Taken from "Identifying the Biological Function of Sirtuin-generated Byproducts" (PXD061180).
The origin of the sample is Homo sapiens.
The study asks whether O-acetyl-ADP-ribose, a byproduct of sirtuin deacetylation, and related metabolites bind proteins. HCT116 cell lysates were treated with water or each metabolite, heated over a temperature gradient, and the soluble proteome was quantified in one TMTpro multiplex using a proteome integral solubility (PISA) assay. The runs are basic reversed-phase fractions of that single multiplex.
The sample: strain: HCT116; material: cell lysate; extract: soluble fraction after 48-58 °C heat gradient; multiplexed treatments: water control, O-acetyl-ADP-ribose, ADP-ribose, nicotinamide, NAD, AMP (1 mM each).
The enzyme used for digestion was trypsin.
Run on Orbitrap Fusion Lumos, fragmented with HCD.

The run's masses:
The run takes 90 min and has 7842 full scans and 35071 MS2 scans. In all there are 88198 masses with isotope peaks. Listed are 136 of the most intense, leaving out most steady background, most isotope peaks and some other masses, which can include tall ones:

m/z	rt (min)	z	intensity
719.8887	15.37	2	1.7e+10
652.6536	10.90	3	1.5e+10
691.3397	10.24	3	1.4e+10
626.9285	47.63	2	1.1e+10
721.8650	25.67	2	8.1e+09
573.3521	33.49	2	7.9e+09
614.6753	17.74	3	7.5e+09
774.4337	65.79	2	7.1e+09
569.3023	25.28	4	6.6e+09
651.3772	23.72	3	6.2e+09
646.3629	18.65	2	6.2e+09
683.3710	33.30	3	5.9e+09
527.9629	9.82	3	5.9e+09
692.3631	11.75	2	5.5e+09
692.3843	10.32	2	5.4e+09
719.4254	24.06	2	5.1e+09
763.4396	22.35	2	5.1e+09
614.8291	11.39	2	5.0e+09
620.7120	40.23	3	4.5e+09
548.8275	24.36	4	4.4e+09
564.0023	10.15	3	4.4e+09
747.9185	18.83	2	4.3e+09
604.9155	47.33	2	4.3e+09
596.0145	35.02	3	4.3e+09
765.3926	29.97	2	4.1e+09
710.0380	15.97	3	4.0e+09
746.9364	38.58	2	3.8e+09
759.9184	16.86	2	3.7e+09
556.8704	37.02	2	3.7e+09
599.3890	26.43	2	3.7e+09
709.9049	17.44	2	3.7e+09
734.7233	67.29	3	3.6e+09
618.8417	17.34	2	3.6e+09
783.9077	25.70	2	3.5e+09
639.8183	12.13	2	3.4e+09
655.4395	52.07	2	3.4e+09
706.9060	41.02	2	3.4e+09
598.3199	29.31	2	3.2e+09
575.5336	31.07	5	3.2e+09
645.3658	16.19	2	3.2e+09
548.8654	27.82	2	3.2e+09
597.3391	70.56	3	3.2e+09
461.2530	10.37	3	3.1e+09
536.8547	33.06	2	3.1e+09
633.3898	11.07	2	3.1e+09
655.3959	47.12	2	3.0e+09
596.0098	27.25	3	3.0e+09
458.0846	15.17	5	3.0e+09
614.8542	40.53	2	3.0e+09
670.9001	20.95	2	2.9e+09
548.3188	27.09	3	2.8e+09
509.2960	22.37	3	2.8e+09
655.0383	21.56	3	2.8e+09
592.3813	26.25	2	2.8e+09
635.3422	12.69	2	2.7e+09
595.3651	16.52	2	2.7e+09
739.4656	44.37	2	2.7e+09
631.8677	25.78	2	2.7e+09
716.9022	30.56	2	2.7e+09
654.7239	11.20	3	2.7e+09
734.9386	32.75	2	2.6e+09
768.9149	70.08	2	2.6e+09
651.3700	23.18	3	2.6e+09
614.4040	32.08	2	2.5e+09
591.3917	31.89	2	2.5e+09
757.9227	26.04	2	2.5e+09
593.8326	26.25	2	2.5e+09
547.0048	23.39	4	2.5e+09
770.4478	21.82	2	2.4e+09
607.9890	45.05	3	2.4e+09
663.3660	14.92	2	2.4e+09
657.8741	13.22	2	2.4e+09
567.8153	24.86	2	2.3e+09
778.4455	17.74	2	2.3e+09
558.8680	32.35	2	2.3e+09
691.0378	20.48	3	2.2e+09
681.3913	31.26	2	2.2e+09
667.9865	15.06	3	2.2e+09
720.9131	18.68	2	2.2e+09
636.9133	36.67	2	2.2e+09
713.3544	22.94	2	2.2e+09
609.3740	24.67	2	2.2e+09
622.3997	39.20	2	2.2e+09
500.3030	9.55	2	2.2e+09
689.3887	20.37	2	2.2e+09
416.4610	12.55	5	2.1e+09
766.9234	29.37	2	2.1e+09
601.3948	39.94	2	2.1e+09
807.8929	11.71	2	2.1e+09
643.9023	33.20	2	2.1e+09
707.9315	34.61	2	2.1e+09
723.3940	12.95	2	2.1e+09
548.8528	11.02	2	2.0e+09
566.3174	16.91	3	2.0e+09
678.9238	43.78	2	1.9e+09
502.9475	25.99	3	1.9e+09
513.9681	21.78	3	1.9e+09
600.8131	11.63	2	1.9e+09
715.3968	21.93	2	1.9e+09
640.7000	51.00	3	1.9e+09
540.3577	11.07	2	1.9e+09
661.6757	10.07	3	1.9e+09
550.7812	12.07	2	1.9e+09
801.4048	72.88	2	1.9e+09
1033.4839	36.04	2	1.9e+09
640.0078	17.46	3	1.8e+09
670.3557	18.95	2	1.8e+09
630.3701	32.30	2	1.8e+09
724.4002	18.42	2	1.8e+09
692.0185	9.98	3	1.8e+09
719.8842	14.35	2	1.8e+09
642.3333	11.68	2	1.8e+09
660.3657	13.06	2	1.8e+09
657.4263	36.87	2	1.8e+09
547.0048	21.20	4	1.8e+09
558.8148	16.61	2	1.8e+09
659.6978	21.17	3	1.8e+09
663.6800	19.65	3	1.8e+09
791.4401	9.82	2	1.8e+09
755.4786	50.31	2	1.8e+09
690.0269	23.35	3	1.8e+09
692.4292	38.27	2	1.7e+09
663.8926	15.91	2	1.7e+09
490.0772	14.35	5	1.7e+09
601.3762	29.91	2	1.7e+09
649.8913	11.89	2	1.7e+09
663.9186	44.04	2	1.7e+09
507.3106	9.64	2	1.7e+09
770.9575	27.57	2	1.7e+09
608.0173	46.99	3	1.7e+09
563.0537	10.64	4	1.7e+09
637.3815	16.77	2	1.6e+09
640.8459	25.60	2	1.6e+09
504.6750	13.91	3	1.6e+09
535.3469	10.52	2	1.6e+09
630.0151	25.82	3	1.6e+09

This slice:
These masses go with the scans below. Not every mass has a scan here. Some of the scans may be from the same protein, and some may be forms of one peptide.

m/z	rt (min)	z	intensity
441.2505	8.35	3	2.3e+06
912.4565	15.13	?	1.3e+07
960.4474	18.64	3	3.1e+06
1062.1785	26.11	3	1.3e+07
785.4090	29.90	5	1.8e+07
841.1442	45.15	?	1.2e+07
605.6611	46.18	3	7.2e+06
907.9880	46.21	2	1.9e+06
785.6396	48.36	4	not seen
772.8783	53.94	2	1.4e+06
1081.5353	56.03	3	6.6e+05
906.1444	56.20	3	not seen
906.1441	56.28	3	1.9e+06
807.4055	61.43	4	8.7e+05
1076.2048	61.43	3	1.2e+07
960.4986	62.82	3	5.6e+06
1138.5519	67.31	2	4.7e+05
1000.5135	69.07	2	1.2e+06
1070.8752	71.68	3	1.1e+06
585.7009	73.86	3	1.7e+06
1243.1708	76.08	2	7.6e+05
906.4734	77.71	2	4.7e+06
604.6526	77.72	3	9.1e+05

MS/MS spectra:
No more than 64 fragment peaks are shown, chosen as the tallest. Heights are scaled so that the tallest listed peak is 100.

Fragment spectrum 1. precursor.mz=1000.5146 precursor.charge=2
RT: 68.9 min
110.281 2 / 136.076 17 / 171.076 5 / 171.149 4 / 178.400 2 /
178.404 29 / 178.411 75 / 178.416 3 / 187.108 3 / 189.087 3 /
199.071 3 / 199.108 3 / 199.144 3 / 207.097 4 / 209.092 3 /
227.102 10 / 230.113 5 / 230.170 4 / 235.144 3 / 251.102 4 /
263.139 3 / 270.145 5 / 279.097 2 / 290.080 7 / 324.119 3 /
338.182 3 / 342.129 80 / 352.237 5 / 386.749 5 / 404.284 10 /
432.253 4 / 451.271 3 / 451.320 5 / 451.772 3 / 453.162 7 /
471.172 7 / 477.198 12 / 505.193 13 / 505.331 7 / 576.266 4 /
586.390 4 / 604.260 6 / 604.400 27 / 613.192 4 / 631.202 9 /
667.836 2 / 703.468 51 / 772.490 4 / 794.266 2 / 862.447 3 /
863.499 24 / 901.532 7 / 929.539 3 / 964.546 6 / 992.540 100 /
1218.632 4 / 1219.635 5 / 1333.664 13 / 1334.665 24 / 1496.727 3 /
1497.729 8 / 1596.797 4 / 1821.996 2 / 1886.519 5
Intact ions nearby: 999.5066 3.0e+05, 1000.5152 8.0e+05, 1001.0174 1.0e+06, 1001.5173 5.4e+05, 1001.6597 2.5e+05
Fragment annotation:
* 207.10 = y(2)
* 404.28 = b(1)
* 505.33 = b(2)
* 604.40 = b(3)
* 703.47 = b(4)
* 863.50 = b(5)
* 992.54 = b(6)
* 1218.63 = b(8)
* 1333.66 = b(9)
* 1496.73 = b(10)
* 189.09 = y(2)-H2O
* 586.39 = b(3)-H2O
* 964.55 = a(6)
* 324.12 = internal-PED-H2O
* 342.13 = internal-PED
* 471.17 = internal-EPED
* 505.19 = internal-PEDY
* 604.26 = internal-PEDYV
* 136.08 = imm Y
* 1219.64 = b(8) M+1
Sequence: [TMTpro]-VTVVC[Carbamidomethyl]EPEDYVVVST (near certain)
From: Bifunctional purine biosynthesis protein ATIC (ATIC, P31939)

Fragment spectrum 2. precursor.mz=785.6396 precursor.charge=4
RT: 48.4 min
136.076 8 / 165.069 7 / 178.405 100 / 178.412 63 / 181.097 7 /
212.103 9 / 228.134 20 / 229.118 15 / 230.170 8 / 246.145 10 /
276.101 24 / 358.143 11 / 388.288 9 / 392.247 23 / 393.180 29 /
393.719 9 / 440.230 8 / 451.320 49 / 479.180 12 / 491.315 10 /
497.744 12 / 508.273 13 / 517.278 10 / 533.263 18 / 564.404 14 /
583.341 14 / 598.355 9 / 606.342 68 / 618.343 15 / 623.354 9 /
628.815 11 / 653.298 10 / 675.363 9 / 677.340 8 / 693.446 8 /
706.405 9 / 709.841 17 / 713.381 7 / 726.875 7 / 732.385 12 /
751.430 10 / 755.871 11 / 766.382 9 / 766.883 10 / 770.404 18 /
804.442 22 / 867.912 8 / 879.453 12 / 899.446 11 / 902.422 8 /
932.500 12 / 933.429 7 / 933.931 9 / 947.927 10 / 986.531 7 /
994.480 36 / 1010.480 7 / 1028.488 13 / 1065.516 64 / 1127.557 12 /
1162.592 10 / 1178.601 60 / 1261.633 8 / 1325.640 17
Fragment annotation:
* 451.32 = y(1)
* 598.36 = y(2)
* 713.38 = y(3)
* 770.40 = y(4)
* 899.45 = y(5)
* 1028.49 = y(6)
* 1127.56 = y(7)
* 392.25 = b(1)
* 491.32 = b(2)
* 606.34 = b(3)
* 804.44 = b(5)
* 932.50 = b(6)
* 1162.59 = b(8)
* 706.41 = y(4)-CH4SO
* 1010.48 = y(6)-H2O
* 136.08 = imm Y
Sequence: [TMTpro]-SVDPTQTEYQGM[Oxidation]IEIVEEGDM[Oxidation]K[TMTpro] (near certain)
From: Cold shock domain-containing protein E1 (CSDE1, O75534)

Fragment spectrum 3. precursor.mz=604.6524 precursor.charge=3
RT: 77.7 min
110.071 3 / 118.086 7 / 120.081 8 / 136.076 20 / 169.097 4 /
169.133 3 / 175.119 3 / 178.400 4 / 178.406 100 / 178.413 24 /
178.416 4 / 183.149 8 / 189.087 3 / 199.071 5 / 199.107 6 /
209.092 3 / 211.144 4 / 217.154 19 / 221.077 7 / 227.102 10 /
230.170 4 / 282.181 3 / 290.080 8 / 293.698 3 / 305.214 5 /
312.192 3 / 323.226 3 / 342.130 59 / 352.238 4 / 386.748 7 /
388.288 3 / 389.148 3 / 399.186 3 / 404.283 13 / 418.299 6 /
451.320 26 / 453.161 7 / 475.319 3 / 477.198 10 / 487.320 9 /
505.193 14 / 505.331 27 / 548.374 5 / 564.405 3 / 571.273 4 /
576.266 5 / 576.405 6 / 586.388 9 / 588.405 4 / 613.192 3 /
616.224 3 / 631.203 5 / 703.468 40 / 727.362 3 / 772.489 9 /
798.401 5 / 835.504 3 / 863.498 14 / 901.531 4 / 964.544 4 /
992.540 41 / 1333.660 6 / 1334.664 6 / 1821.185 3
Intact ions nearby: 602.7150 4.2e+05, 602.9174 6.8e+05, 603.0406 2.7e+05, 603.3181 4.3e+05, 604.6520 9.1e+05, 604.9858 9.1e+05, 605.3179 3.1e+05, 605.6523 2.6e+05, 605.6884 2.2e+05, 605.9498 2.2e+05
Compared with scan 1, the neutral mass is about 188.08 Da lighter. Recurring here: scan 1's b(1), b(2), b(4), b(5), b(6) and b(9).
Fragment annotation:
* 118.09 = y(1)
* 217.15 = y(2)
* 404.28 = b(1)
* 505.33 = b(2)
* 703.47 = b(4)
* 863.50 = b(5)
* 992.54 = b(6)
* 1333.66 = b(9)
* 487.32 = b(2)-H2O
* 586.39 = b(3)-H2O
* 576.41 = a(3)
* 835.50 = a(5)
* 964.54 = a(6)
* 342.13 = internal-PED
* 389.15 = internal-VC[Carbamidomethyl]E
* 505.19 = internal-PEDY
* 136.08 = imm Y
* 305.21 = whole tag
* 1334.66 = b(9) M+1
Sequence: [TMTpro]-VTVVC[Carbamidomethyl]EPEDYVVV (near certain)
From: Bifunctional purine biosynthesis protein ATIC (ATIC, P31939)

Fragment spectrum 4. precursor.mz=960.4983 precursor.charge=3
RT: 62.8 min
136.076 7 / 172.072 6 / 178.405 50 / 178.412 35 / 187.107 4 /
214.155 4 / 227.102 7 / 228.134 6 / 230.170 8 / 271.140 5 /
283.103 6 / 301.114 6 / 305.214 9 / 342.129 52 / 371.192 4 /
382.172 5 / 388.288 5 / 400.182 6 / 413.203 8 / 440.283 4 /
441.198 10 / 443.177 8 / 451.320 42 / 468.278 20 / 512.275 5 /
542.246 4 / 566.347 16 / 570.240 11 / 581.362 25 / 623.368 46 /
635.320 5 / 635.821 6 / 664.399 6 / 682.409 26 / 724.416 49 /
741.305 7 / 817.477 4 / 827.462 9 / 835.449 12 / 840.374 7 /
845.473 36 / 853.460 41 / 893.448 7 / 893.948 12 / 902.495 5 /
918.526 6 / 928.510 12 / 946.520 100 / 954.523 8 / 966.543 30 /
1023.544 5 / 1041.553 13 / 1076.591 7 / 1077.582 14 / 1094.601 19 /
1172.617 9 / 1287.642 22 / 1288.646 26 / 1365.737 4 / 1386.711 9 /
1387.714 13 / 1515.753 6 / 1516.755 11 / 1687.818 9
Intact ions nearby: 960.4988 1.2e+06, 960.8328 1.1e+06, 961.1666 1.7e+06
Fragment annotation:
* 451.32 = y(1)
* 566.35 = y(2)
* 623.37 = y(3)
* 724.42 = y(4)
* 853.46 = y(5)
* 966.54 = y(6)
* 1094.60 = y(7)
* 468.28 = b(1)
* 581.36 = b(2)
* 682.41 = b(3)
* 845.47 = b(4)
* 946.52 = b(5)
* 1172.62 = b(7)
* 1287.64 = b(8)
* 1386.71 = b(9)
* 1515.75 = b(10)
* 835.45 = y(5)-H2O
* 1076.59 = y(7)-H2O
* 1077.58 = y(7)-NH3
* 664.40 = b(3)-H2O
* 827.46 = b(4)-H2O
* 928.51 = b(5)-H2O
* 440.28 = a(1)
* 817.48 = a(4)
* 918.53 = a(5)
* 172.07 = internal-GN
* 227.10 = internal-PE
* 228.13 = internal-VQ
* 271.14 = internal-GNV
* 283.10 = internal-EGN-H2O
* 301.11 = internal-EGN
* 342.13 = internal-PED
* 371.19 = internal-QLE
* 400.18 = internal-VEGN
* 441.20 = internal-PEDV
* 443.18 = internal-TPED
* 570.24 = internal-PEDVE
* 136.08 = imm Y
* 305.21 = whole tag
* 1288.65 = b(8) M+1
* 1387.71 = b(9) M+1
* 1516.76 = b(10) M+1
Sequence: [TMTpro]-YLTYTPEDVEGNVQLETGDK[TMTpro] (near certain)
From: Cold shock domain-containing protein E1 (CSDE1, O75534)

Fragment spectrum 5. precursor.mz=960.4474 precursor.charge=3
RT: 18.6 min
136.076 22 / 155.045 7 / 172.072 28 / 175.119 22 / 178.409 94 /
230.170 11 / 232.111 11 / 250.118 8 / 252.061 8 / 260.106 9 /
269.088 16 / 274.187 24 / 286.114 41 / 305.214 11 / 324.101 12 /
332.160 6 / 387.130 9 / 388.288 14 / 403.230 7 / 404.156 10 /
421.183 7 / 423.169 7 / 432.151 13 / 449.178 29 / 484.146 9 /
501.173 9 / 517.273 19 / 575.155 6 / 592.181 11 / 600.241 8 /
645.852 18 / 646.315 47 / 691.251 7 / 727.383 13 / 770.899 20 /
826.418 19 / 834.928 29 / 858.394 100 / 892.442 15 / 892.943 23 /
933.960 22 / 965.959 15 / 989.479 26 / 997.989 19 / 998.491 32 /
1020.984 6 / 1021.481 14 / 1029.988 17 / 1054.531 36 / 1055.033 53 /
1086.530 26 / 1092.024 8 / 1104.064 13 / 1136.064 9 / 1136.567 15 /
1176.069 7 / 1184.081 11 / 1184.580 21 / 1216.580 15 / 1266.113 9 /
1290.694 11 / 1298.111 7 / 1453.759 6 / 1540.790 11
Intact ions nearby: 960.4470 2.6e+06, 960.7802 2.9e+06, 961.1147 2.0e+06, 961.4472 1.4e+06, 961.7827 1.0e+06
Fragment annotation:
* 175.12 = y(1)
* 274.19 = y(2)
* 403.23 = y(3)
* 517.27 = y(4)
* 646.32 = y(5)
* 858.39 = y(7)
* 1290.69 = y(8)
* 645.85 = y(8)++
* 1453.76 = y(9)
* 727.38 = y(9)++
* 1540.79 = y(10)
* 770.90 = y(10)++
* 834.93 = y(11)++
* 892.44 = y(12)++
* 965.96 = y(13)++
* 1029.99 = y(14)++
* 1086.53 = y(15)++
* 1136.06 = y(16)++
* 172.07 = b(2)
* 286.11 = b(3)
* 449.18 = b(4)
* 421.18 = y(7)-NH3++
* 826.42 = y(11)-NH3++
* 933.96 = y(13)-CH4SO++
* 997.99 = y(14)-CH4SO++
* 1020.98 = y(14)-H2O++
* 1021.48 = y(14)-NH3++
* 1054.53 = y(15)-CH4SO++
* 1104.06 = y(16)-CH4SO++
* 155.05 = b(2)-NH3
* 269.09 = b(3)-NH3
* 432.15 = b(4)-NH3
* 592.18 = b(5)-NH3
* 691.25 = b(6)-NH3
* 232.11 = internal-C[Carbamidomethyl]V-CO
* 260.11 = internal-C[Carbamidomethyl]V
* 324.10 = internal-YC[Carbamidomethyl]
* 423.17 = internal-YC[Carbamidomethyl]V
* 136.08 = imm Y
* 305.21 = whole tag
* 892.94 = y(12)++ M+1
* 998.49 = y(14)-CH4SO++ M+1
* 1055.03 = y(15)-CH4SO++ M+1
* 1136.57 = y(16)++ M+1
Sequence: NGNYC[Carbamidomethyl]VLQM[Oxidation]DQSYK[TMTpro]PDENEVR (near certain)
From: Bifunctional purine biosynthesis protein ATIC (ATIC, P31939)

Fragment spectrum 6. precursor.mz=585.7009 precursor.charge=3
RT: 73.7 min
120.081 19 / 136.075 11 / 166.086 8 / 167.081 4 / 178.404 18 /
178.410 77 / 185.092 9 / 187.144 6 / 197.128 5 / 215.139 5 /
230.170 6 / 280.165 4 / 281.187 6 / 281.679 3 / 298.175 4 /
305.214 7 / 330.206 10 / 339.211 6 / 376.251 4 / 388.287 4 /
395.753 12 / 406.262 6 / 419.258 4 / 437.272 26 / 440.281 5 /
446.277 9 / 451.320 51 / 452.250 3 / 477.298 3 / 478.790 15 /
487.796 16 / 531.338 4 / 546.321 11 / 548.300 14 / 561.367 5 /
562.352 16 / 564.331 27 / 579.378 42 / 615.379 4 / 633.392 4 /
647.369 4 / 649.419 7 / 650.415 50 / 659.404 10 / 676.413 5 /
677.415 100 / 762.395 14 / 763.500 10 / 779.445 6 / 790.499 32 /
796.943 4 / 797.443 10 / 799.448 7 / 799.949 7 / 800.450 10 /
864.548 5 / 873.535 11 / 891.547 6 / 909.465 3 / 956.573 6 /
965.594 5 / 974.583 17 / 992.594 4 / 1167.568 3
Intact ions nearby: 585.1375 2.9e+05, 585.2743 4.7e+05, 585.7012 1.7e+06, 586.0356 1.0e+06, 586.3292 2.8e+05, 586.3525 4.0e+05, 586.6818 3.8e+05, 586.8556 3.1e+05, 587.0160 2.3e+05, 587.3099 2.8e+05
Fragment annotation:
* 451.32 = y(1)
* 864.55 = y(6)
* 965.59 = y(7)
* 406.26 = b(1)
* 477.30 = b(2)
* 677.42 = b(4)
* 790.50 = b(5)
* 891.55 = b(6)
* 339.21 = y(4)-NH3++
* 659.40 = b(4)-H2O
* 873.54 = b(6)-H2O
* 649.42 = a(4)
* 305.21 = whole tag
Sequence: [TMTpro]-TALSITAVATAK[TMTpro] (toss-up) or [TMTpro]-TALSTIAVATAK[TMTpro] (long shot)

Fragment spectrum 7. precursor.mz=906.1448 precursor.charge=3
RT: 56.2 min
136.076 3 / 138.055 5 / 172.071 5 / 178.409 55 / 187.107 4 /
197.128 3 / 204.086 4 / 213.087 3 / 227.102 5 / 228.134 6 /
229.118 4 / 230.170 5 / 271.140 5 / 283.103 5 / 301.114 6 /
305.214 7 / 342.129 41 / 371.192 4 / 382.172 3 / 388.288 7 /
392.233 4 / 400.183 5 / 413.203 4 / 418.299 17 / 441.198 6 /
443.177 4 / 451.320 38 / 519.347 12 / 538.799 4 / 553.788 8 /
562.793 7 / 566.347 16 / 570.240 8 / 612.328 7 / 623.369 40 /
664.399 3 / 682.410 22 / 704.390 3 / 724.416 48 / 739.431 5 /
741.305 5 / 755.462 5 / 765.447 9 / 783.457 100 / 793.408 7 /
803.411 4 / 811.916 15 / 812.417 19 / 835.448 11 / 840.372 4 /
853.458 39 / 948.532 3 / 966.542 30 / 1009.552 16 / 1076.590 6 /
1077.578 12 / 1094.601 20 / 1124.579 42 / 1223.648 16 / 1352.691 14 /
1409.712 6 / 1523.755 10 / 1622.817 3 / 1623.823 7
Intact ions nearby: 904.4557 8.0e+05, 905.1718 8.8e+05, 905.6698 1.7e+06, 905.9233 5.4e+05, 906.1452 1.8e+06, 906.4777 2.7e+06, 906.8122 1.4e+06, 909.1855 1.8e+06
Relative to scan 4, the neutral mass is about 163.06 Da lighter. The peaks in common include scan 4's y(1), y(2), y(3), y(4), y(5), y(6) and y(7). Moved by the same mass: that scan's b(2) to 418.30 (b(1) here), b(3) to 519.35 (b(2) here), b(4) to 682.41 (b(3) here), b(5) to 783.46 (b(4) here), b(7) to 1009.55 (b(6) here).
Fragment annotation:
* 451.32 = y(1)
* 566.35 = y(2)
* 623.37 = y(3)
* 724.42 = y(4)
* 853.46 = y(5)
* 966.54 = y(6)
* 1094.60 = y(7)
* 418.30 = b(1)
* 519.35 = b(2)
* 682.41 = b(3)
* 783.46 = b(4)
* 1009.55 = b(6)
* 1124.58 = b(7)
* 1223.65 = b(8)
* 1352.69 = b(9)
* 1409.71 = b(10)
* 1523.76 = b(11)
* 1622.82 = b(12)
* 835.45 = y(5)-H2O
* 948.53 = y(6)-H2O
* 1076.59 = y(7)-H2O
* 1077.58 = y(7)-NH3
* 538.80 = y(7)-H2O++
* 664.40 = b(3)-H2O
* 765.45 = b(4)-H2O
* 755.46 = a(4)
* 172.07 = internal-GN
* 227.10 = internal-PE
* 228.13 = internal-VQ
* 229.12 = internal-VE
* 271.14 = internal-GNV
* 283.10 = internal-EGN-H2O
* 301.11 = internal-EGN
* 342.13 = internal-PED
* 371.19 = internal-QLE
* 400.18 = internal-VEGN
* 441.20 = internal-PEDV
* 443.18 = internal-TPED
* 570.24 = internal-PEDVE
* 136.08 = imm Y
* 305.21 = whole tag
* 1623.82 = b(12) M+1
Sequence: [TMTpro]-LTYTPEDVEGNVQLETGDK[TMTpro] (near certain)
From: Cold shock domain-containing protein E1 (CSDE1, O75534)

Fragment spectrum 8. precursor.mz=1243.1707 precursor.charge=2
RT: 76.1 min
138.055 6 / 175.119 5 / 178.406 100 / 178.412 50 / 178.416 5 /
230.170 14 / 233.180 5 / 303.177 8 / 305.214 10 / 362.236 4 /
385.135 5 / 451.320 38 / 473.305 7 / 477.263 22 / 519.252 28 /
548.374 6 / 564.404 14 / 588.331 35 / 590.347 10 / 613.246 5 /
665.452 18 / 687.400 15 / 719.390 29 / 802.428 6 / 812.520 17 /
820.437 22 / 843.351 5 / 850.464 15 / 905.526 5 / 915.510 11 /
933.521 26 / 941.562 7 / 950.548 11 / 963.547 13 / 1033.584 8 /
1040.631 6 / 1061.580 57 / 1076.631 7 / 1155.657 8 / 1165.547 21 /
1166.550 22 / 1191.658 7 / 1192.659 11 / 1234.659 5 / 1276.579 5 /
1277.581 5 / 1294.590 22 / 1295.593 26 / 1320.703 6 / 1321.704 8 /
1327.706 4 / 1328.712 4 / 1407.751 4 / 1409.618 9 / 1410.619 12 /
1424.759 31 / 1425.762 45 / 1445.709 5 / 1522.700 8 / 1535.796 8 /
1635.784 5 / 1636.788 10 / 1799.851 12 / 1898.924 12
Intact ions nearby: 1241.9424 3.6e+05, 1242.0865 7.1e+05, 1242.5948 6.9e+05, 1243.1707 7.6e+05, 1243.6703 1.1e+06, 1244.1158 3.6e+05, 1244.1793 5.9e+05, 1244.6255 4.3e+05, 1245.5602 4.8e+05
Fragment annotation:
* 451.32 = y(1)
* 564.40 = y(2)
* 665.45 = y(3)
* 812.52 = y(4)
* 941.56 = y(5)
* 1040.63 = y(6)
* 1155.66 = y(7)
* 1327.71 = y(9)
* 1424.76 = y(10)
* 362.24 = b(1)
* 477.26 = b(2)
* 590.35 = b(3)
* 719.39 = b(4)
* 820.44 = b(5)
* 933.52 = b(6)
* 1061.58 = b(7)
* 1445.71 = b(11)
* 1535.80 = y(11)-NH3
* 802.43 = b(5)-H2O
* 915.51 = b(6)-H2O
* 905.53 = a(6)
* 1033.58 = a(7)
* 1234.66 = precursor-NH3++
* 385.14 = internal-PGDD
* 613.25 = internal-PGDDVE
* 305.21 = whole tag
* 1328.71 = y(9) M+1
* 1425.76 = y(10) M+1
Sequence: [TMTpro]-GDLETLQPGDDVEFTIK[TMTpro] (near certain)
From: Cold shock domain-containing protein E1 (CSDE1, O75534)

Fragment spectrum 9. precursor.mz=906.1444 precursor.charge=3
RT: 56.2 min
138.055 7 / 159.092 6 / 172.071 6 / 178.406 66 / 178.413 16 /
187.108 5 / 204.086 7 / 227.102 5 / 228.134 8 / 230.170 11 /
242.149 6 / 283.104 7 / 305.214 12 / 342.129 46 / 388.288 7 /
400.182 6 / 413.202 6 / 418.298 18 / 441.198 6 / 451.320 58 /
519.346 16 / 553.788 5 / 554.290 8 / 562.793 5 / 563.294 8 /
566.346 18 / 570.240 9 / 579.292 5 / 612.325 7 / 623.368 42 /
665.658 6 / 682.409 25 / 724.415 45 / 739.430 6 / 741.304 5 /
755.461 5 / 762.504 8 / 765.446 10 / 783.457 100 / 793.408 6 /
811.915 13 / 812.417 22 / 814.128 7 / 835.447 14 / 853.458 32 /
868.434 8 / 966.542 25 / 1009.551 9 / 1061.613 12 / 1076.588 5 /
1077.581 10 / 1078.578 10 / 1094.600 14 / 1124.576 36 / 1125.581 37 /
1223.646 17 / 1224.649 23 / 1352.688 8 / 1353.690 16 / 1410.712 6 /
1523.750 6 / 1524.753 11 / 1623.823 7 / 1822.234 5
Same precursor as scan 7 and at about the same time. The peaks in common include scan 7's b(11), y(1), y(2), y(3), y(4), y(5), y(6) and y(7).
Fragment annotation:
* 451.32 = y(1)
* 566.35 = y(2)
* 623.37 = y(3)
* 724.42 = y(4)
* 853.46 = y(5)
* 966.54 = y(6)
* 1094.60 = y(7)
* 418.30 = b(1)
* 519.35 = b(2)
* 682.41 = b(3)
* 783.46 = b(4)
* 1009.55 = b(6)
* 1124.58 = b(7)
* 1223.65 = b(8)
* 1352.69 = b(9)
* 1523.75 = b(11)
* 835.45 = y(5)-H2O
* 1076.59 = y(7)-H2O
* 1077.58 = y(7)-NH3
* 765.45 = b(4)-H2O
* 755.46 = a(4)
* 172.07 = internal-GN
* 227.10 = internal-PE
* 228.13 = internal-VQ
* 242.15 = internal-QL
* 342.13 = internal-PED
* 400.18 = internal-VEGN
* 441.20 = internal-PEDV
* 570.24 = internal-PEDVE
* 305.21 = whole tag
* 1078.58 = y(7)-NH3 M+1
* 1125.58 = b(7) M+1
* 1224.65 = b(8) M+1
Sequence: [TMTpro]-LTYTPEDVEGNVQLETGDK[TMTpro] (near certain)
From: Cold shock domain-containing protein E1 (CSDE1, O75534)

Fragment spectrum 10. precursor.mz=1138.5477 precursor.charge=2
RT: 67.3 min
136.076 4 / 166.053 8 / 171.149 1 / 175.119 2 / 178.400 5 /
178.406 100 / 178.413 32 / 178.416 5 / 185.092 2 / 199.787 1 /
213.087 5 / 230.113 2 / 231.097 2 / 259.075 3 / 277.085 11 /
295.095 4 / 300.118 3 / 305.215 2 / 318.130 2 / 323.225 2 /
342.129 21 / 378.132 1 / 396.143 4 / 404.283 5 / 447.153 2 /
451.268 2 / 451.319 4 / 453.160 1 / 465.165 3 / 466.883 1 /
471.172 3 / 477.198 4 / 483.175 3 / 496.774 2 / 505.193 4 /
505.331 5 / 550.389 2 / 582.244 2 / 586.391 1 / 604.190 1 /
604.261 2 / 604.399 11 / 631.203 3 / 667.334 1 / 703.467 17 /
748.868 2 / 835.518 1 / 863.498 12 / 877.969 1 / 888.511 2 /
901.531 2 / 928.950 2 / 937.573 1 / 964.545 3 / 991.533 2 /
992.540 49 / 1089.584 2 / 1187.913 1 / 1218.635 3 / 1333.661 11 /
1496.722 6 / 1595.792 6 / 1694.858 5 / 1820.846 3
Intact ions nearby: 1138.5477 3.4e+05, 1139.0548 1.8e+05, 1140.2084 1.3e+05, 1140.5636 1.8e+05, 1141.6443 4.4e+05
Against scan 1, the neutral mass is about 276.07 Da heavier. The peaks in common include scan 1's b(2), b(3), b(4), b(5), b(6), b(8), b(9) and b(10). Moved by the same mass: that scan's y(2) to 483.18 (y(4) here).
Fragment annotation:
* 166.05 = y(1)
* 295.10 = y(2)
* 396.14 = y(3)
* 483.18 = y(4)
* 582.24 = y(5)
* 404.28 = b(1)
* 505.33 = b(2)
* 604.40 = b(3)
* 703.47 = b(4)
* 863.50 = b(5)
* 992.54 = b(6)
* 1089.58 = b(7)
* 1218.64 = b(8)
* 1333.66 = b(9)
* 1496.72 = b(10)
* 1595.79 = b(11)
* 1694.86 = b(12)
* 231.10 = y(2)-CH4SO
* 277.09 = y(2)-H2O
* 378.13 = y(3)-H2O
* 465.17 = y(4)-H2O
* 586.39 = b(3)-H2O
* 964.55 = a(6)
* 300.12 = internal-STE-H2O
* 318.13 = internal-STE
* 342.13 = internal-PED
* 471.17 = internal-EPED
* 505.19 = internal-PEDY
* 604.26 = internal-PEDYV
* 136.08 = imm Y
* 305.22 = whole tag
Sequence: [TMTpro]-VTVVC[Carbamidomethyl]EPEDYVVVSTEM[Oxidation] (very likely)
From: Bifunctional purine biosynthesis protein ATIC (ATIC, P31939)

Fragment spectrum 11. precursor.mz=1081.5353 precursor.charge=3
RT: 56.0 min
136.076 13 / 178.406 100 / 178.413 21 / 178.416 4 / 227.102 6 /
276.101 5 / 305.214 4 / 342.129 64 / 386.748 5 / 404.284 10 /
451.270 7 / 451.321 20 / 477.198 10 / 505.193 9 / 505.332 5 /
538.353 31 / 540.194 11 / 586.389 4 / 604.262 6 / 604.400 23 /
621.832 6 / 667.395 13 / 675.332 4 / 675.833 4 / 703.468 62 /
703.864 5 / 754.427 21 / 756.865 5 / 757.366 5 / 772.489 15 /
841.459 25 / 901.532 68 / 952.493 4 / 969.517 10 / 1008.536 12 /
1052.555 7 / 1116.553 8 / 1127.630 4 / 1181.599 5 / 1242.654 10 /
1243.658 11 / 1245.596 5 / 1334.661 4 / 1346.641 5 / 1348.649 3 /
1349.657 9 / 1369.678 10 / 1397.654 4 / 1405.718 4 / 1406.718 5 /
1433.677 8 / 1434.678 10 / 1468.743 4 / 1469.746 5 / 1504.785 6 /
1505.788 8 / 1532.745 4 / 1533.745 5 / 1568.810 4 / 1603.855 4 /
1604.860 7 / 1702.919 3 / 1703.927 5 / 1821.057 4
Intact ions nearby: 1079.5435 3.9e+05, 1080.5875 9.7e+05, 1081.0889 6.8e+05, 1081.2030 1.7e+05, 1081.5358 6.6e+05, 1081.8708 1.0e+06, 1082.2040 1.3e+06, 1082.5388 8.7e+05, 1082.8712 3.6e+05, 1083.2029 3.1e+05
Fragment annotation: no assignments
Sequence: no confident match

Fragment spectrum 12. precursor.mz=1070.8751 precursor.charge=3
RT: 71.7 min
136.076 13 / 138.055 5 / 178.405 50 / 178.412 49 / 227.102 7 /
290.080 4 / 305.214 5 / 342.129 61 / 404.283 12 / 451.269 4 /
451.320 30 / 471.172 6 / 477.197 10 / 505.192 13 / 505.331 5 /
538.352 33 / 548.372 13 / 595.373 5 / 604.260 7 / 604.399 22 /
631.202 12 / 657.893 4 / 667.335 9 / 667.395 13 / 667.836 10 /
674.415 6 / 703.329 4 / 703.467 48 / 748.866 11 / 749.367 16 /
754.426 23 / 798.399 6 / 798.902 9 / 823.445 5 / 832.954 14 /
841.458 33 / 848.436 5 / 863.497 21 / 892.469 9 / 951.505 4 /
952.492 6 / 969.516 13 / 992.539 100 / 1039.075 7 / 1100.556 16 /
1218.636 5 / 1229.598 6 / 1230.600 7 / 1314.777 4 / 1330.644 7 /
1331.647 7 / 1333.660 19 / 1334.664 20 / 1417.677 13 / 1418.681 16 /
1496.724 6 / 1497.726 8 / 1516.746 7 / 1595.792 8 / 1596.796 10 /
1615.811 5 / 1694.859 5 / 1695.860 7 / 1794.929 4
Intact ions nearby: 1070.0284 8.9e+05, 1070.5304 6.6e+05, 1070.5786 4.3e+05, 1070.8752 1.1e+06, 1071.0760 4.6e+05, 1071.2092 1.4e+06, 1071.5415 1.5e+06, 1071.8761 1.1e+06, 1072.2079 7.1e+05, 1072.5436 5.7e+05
Against scan 1, this peptide measures about 1210.59 Da heavier. Shared peaks include that scan's b(2), b(3), b(4), b(5), b(6), b(8), b(9) and b(10). Shifted by that mass: scan 1's y(2) to 1417.68 (y(10) here).
Fragment annotation:
* 451.32 = y(1)
* 538.35 = y(2)
* 667.40 = y(3)
* 754.43 = y(4)
* 841.46 = y(5)
* 969.52 = y(6)
* 1100.56 = y(7)
* 1229.60 = y(8)
* 1330.64 = y(9)
* 1417.68 = y(10)
* 1516.75 = y(11)
* 1615.81 = y(12)
* 404.28 = b(1)
* 505.33 = b(2)
* 604.40 = b(3)
* 703.47 = b(4)
* 863.50 = b(5)
* 992.54 = b(6)
* 1218.64 = b(8)
* 1333.66 = b(9)
* 1496.72 = b(10)
* 1595.79 = b(11)
* 1694.86 = b(12)
* 823.45 = y(5)-H2O
* 951.51 = y(6)-H2O
* 952.49 = y(6)-NH3
* 227.10 = internal-EP
* 290.08 = internal-C[Carbamidomethyl]E
* 342.13 = internal-PED
* 471.17 = internal-EPED
* 505.19 = internal-PEDY
* 604.26 = internal-PEDYV
* 703.33 = internal-PEDYVV
* 136.08 = imm Y
* 305.21 = whole tag
* 1230.60 = y(8) M+1
* 1331.65 = y(9) M+1
* 1334.66 = b(9) M+1
* 1418.68 = y(10) M+1
* 1497.73 = b(10) M+1
* 1596.80 = b(11) M+1
* 1695.86 = b(12) M+1
Sequence: [TMTpro]-VTVVC[Carbamidomethyl]EPEDYVVVSTEMQSSESK[TMTpro] (near certain)
From: Bifunctional purine biosynthesis protein ATIC (ATIC, P31939)

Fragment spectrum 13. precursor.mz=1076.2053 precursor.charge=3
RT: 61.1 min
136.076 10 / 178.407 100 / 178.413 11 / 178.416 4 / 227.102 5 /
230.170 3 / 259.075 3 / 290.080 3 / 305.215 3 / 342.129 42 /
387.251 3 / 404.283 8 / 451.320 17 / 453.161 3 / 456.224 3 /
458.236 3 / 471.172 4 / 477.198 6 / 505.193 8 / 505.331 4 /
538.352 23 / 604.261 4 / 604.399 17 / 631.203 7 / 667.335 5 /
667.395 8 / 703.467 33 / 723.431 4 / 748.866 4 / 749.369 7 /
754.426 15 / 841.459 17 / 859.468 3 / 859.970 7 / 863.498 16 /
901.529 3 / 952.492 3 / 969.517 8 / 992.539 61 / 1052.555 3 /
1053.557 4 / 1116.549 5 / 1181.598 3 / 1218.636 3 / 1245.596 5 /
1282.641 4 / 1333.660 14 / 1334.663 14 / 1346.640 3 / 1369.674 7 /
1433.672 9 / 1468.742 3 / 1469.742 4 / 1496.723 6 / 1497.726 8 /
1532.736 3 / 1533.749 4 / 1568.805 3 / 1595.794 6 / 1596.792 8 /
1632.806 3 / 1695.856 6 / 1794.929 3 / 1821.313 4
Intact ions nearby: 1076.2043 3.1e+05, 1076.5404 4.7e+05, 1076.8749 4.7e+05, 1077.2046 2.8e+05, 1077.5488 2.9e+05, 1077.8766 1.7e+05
Against scan 12, the neutral mass is about 15.99 Da heavier. Recurring here: that scan's b(10), b(11), y(1), y(2), y(3), y(4), y(5) and y(6). Moved by the same mass: that scan's y(7) to 1116.55, y(8) to 1245.60, y(9) to 1346.64, y(10) to 1433.67, y(11) to 1532.74.
Fragment annotation:
* 451.32 = y(1)
* 538.35 = y(2)
* 667.40 = y(3)
* 754.43 = y(4)
* 841.46 = y(5)
* 969.52 = y(6)
* 1116.55 = y(7)
* 1245.60 = y(8)
* 1346.64 = y(9)
* 1433.67 = y(10)
* 1532.74 = y(11)
* 404.28 = b(1)
* 505.33 = b(2)
* 604.40 = b(3)
* 703.47 = b(4)
* 863.50 = b(5)
* 992.54 = b(6)
* 1218.64 = b(8)
* 1333.66 = b(9)
* 1496.72 = b(10)
* 1595.79 = b(11)
* 952.49 = y(6)-NH3
* 1052.56 = y(7)-CH4SO
* 1181.60 = y(8)-CH4SO
* 1282.64 = y(9)-CH4SO
* 1369.67 = y(10)-CH4SO
* 1468.74 = y(11)-CH4SO
* 227.10 = internal-EP
* 290.08 = internal-C[Carbamidomethyl]E
* 342.13 = internal-PED
* 471.17 = internal-EPED
* 505.19 = internal-PEDY
* 604.26 = internal-PEDYV
* 136.08 = imm Y
* 305.22 = whole tag
* 1053.56 = y(7)-CH4SO M+1
* 1334.66 = b(9) M+1
* 1469.74 = y(11)-CH4SO M+1
* 1497.73 = b(10) M+1
* 1533.75 = y(11) M+1
* 1596.79 = b(11) M+1
Sequence: [TMTpro]-VTVVC[Carbamidomethyl]EPEDYVVVSTEM[Oxidation]QSSESK[TMTpro] (near certain)
From: Bifunctional purine biosynthesis protein ATIC (ATIC, P31939)

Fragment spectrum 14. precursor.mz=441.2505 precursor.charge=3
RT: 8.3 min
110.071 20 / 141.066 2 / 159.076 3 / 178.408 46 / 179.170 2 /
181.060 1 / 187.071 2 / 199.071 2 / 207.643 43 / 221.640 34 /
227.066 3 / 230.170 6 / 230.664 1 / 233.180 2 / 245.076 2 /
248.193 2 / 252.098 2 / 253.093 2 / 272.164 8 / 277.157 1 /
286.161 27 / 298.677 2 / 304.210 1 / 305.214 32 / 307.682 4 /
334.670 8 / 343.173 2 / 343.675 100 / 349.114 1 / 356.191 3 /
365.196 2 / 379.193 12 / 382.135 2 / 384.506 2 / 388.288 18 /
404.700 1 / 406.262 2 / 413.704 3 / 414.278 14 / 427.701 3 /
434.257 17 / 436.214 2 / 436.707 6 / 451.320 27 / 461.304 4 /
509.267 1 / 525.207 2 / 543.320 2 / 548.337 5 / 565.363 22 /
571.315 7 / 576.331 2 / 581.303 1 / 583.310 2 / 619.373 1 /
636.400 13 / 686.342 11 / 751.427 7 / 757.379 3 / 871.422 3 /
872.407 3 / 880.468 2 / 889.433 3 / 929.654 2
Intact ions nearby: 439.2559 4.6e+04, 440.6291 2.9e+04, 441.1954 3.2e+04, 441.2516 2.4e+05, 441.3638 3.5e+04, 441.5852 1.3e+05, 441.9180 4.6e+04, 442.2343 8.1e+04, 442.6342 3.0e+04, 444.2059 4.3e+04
Fragment annotation:
* 451.32 = y(1)
* 636.40 = y(4)
* 751.43 = y(5)
* 434.26 = b(1)
* 571.32 = b(2)
* 286.16 = b(2)++
* 686.34 = b(3)
* 343.68 = b(3)++
* 871.42 = b(6)
* 436.21 = b(6)++
* 619.37 = y(4)-NH3
* 277.16 = b(2)-H2O++
* 334.67 = b(3)-H2O++
* 406.26 = a(1)
* 543.32 = a(2)
* 253.09 = internal-HD
* 110.07 = imm H
* 305.21 = whole tag
Sequence: [TMTpro]-EHDGGAK[TMTpro] (likely)
From: Titin (TTN, Q8WZ42), if the peptide is right

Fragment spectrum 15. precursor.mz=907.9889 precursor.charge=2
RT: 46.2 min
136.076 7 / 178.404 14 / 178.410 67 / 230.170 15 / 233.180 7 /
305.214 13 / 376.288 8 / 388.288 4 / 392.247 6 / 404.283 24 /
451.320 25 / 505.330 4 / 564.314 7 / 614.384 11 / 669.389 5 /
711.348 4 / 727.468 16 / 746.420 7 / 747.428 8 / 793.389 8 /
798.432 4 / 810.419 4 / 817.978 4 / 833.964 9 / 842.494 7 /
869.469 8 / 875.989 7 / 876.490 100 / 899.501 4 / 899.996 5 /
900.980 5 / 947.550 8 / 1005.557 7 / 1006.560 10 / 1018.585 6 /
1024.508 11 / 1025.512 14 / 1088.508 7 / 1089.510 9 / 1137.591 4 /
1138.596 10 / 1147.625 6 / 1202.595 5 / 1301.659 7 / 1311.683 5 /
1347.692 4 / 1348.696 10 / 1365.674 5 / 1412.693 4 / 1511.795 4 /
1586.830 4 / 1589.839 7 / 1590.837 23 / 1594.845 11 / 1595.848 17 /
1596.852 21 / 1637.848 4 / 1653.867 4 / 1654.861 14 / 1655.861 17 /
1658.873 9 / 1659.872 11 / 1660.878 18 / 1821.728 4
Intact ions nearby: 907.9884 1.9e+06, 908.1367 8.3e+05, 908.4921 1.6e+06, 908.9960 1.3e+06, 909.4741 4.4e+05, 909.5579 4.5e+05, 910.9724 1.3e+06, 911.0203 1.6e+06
Fragment annotation:
* 451.32 = y(1)
* 614.38 = y(2)
* 727.47 = y(3)
* 842.49 = y(4)
* 1005.56 = y(5)
* 404.28 = b(1)
* 564.31 = b(2)
* 711.35 = b(3)
* 810.42 = b(4)
* 1088.51 = b(6)
* 1347.69 = y(8)-CH4SO
* 746.42 = b(4)-CH4SO
* 1024.51 = b(6)-CH4SO
* 1137.59 = b(7)-CH4SO
* 376.29 = a(1)
* 875.99 = precursor-CH4SO++
* 136.08 = imm Y
* 305.21 = whole tag
* 1025.51 = b(6)-CH4SO M+1
* 1089.51 = b(6) M+1
Sequence: [TMTpro]-VC[Carbamidomethyl]M[Oxidation]VYDLYK[TMTpro] (near certain)
From: Bifunctional purine biosynthesis protein ATIC (ATIC, P31939)

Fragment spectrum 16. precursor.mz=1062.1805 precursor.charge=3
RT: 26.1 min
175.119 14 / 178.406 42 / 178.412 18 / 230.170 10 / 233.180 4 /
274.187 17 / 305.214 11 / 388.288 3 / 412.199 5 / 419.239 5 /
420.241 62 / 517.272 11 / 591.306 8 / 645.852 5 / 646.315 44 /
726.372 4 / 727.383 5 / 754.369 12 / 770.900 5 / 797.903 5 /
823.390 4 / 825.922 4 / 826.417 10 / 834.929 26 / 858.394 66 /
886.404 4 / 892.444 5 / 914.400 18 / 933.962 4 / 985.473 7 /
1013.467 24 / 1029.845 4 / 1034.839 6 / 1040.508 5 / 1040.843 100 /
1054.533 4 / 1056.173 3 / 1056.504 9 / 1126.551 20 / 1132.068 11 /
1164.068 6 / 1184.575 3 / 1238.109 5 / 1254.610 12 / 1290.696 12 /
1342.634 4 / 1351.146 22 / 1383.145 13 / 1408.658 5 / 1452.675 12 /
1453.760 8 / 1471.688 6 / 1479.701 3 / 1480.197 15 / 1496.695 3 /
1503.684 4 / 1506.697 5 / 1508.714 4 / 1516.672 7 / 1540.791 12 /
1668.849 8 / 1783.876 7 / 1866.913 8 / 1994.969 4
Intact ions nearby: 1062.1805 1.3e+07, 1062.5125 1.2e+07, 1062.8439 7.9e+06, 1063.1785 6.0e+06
Relative to scan 5, the neutral mass is about 305.20 Da heavier. The peaks in common include that scan's y(8), y(8)++, y(9), y(9)++, y(10), y(10)++, y(11)++ and y(12)++. Moved by the same mass: scan 5's b(3) to 591.31, b(4) to 754.37.
Fragment annotation:
* 175.12 = y(1)
* 274.19 = y(2)
* 517.27 = y(4)
* 646.32 = y(5)
* 858.39 = y(7)
* 1290.70 = y(8)
* 645.85 = y(8)++
* 1453.76 = y(9)
* 727.38 = y(9)++
* 1540.79 = y(10)
* 770.90 = y(10)++
* 1668.85 = y(11)
* 834.93 = y(11)++
* 1783.88 = y(12)
* 892.44 = y(12)++
* 1383.15 = y(20)++
* 420.24 = b(1)
* 591.31 = b(3)
* 754.37 = b(4)
* 914.40 = b(5)
* 1013.47 = b(6)
* 1126.55 = b(7)
* 1254.61 = b(8)
* 1516.67 = b(10)
* 1164.07 = b(14)++
* 825.92 = y(11)-H2O++
* 826.42 = y(11)-NH3++
* 1866.91 = y(13)-CH4SO
* 1994.97 = y(14)-CH4SO
* 1351.15 = y(20)-CH4SO++
* 1452.68 = b(10)-CH4SO
* 1496.70 = b(20)-H2O++
* 726.37 = a(4)
* 886.40 = a(5)
* 985.47 = a(6)
* 1040.84 = precursor-CH4SO+++
* 1056.17 = precursor-H2O+++
* 1056.50 = precursor-NH3+++
* 305.21 = whole tag
Sequence: [TMTpro]-N[Deamidated]GNYC[Carbamidomethyl]VLQM[Oxidation]DQSYK[TMTpro]PDENEVR (near certain)
From: Bifunctional purine biosynthesis protein ATIC (ATIC, P31939)

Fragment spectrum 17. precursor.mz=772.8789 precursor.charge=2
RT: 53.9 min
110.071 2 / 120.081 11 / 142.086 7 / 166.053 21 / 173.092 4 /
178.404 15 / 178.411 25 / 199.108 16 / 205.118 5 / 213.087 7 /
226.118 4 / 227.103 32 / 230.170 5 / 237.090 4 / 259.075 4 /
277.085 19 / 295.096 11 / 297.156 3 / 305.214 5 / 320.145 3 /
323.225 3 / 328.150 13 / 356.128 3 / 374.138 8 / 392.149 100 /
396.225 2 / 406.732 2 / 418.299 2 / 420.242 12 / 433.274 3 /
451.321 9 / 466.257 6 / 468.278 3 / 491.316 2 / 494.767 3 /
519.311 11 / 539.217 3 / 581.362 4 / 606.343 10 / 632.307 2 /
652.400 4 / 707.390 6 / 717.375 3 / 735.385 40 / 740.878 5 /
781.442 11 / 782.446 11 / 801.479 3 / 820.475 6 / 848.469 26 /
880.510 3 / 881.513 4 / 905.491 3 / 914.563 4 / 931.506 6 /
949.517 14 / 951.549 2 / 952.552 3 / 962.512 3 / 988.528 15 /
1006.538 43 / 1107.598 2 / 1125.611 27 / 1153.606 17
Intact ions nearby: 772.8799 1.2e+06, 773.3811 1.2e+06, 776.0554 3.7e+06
Fragment annotation:
* 166.05 = y(1)
* 295.10 = y(2)
* 392.15 = y(3)
* 539.22 = y(4)
* 420.24 = b(1)
* 519.31 = b(2)
* 606.34 = b(3)
* 735.39 = b(4)
* 848.47 = b(5)
* 949.52 = b(6)
* 1006.54 = b(7)
* 1153.61 = b(8)
* 277.09 = y(2)-H2O
* 328.15 = y(3)-CH4SO
* 374.14 = y(3)-H2O
* 717.38 = b(4)-H2O
* 931.51 = b(6)-H2O
* 988.53 = b(7)-H2O
* 491.32 = a(2)
* 707.39 = a(4)
* 820.48 = a(5)
* 1125.61 = a(8)
* 740.88 = precursor-CH4SO++
* 199.11 = internal-PE-CO
* 227.10 = internal-PE
* 120.08 = imm F
* 305.21 = whole tag
Sequence: [TMTpro]-DVSELTGFPEM[Oxidation] (near certain)
From: Bifunctional purine biosynthesis protein ATIC (ATIC, P31939)

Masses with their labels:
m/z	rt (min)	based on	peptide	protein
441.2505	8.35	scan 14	[TMTpro]-EHDGGAK[TMTpro] (uncertain)	TTN, if the peptide is right
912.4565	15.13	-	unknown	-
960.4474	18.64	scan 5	NGNYC[Carbamidomethyl]VLQM[Oxidation]DQSYK[TMTpro]PDENEVR	ATIC
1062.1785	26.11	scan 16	[TMTpro]-N[Deamidated]GNYC[Carbamidomethyl]VLQM[Oxidation]DQSYK[TMTpro]PDENEVR	ATIC
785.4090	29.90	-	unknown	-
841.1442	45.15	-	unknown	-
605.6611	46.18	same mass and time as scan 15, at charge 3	[TMTpro]-VC[Carbamidomethyl]M[Oxidation]VYDLYK[TMTpro]	ATIC
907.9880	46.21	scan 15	[TMTpro]-VC[Carbamidomethyl]M[Oxidation]VYDLYK[TMTpro]	ATIC
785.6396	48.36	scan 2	[TMTpro]-SVDPTQTEYQGM[Oxidation]IEIVEEGDM[Oxidation]K[TMTpro]	CSDE1
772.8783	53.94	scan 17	[TMTpro]-DVSELTGFPEM[Oxidation]	ATIC
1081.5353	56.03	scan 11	unknown	-
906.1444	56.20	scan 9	[TMTpro]-LTYTPEDVEGNVQLETGDK[TMTpro]	CSDE1
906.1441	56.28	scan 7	[TMTpro]-LTYTPEDVEGNVQLETGDK[TMTpro]	CSDE1
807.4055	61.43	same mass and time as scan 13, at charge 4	[TMTpro]-VTVVC[Carbamidomethyl]EPEDYVVVSTEM[Oxidation]QSSESK[TMTpro]	ATIC
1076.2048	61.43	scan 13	[TMTpro]-VTVVC[Carbamidomethyl]EPEDYVVVSTEM[Oxidation]QSSESK[TMTpro]	ATIC
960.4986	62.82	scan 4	[TMTpro]-YLTYTPEDVEGNVQLETGDK[TMTpro]	CSDE1
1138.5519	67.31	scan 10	[TMTpro]-VTVVC[Carbamidomethyl]EPEDYVVVSTEM[Oxidation]	ATIC
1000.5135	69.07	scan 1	[TMTpro]-VTVVC[Carbamidomethyl]EPEDYVVVST	ATIC
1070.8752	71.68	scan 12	[TMTpro]-VTVVC[Carbamidomethyl]EPEDYVVVSTEMQSSESK[TMTpro]	ATIC
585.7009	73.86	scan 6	[TMTpro]-TALSITAVATAK[TMTpro] (only a guess)	-
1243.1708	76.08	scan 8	[TMTpro]-GDLETLQPGDDVEFTIK[TMTpro]	CSDE1
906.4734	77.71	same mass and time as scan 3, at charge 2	[TMTpro]-VTVVC[Carbamidomethyl]EPEDYVVV	ATIC
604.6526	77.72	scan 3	[TMTpro]-VTVVC[Carbamidomethyl]EPEDYVVV	ATIC

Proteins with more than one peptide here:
- Scans 1, 3, 5, 10, 12, 13, 15, 16 and 17: 7 peptides of Bifunctional purine biosynthesis protein ATIC (ATIC, P31939). These scans cover residues 50-60, 142-164, 286-294 and 359-379 of its 592 residues.
- Scans 2, 4, 7, 8 and 9: 4 peptides of Cold shock domain-containing protein E1 (CSDE1, O75534). These scans cover residues 138-157, 218-234 and 607-628 of its 798 residues.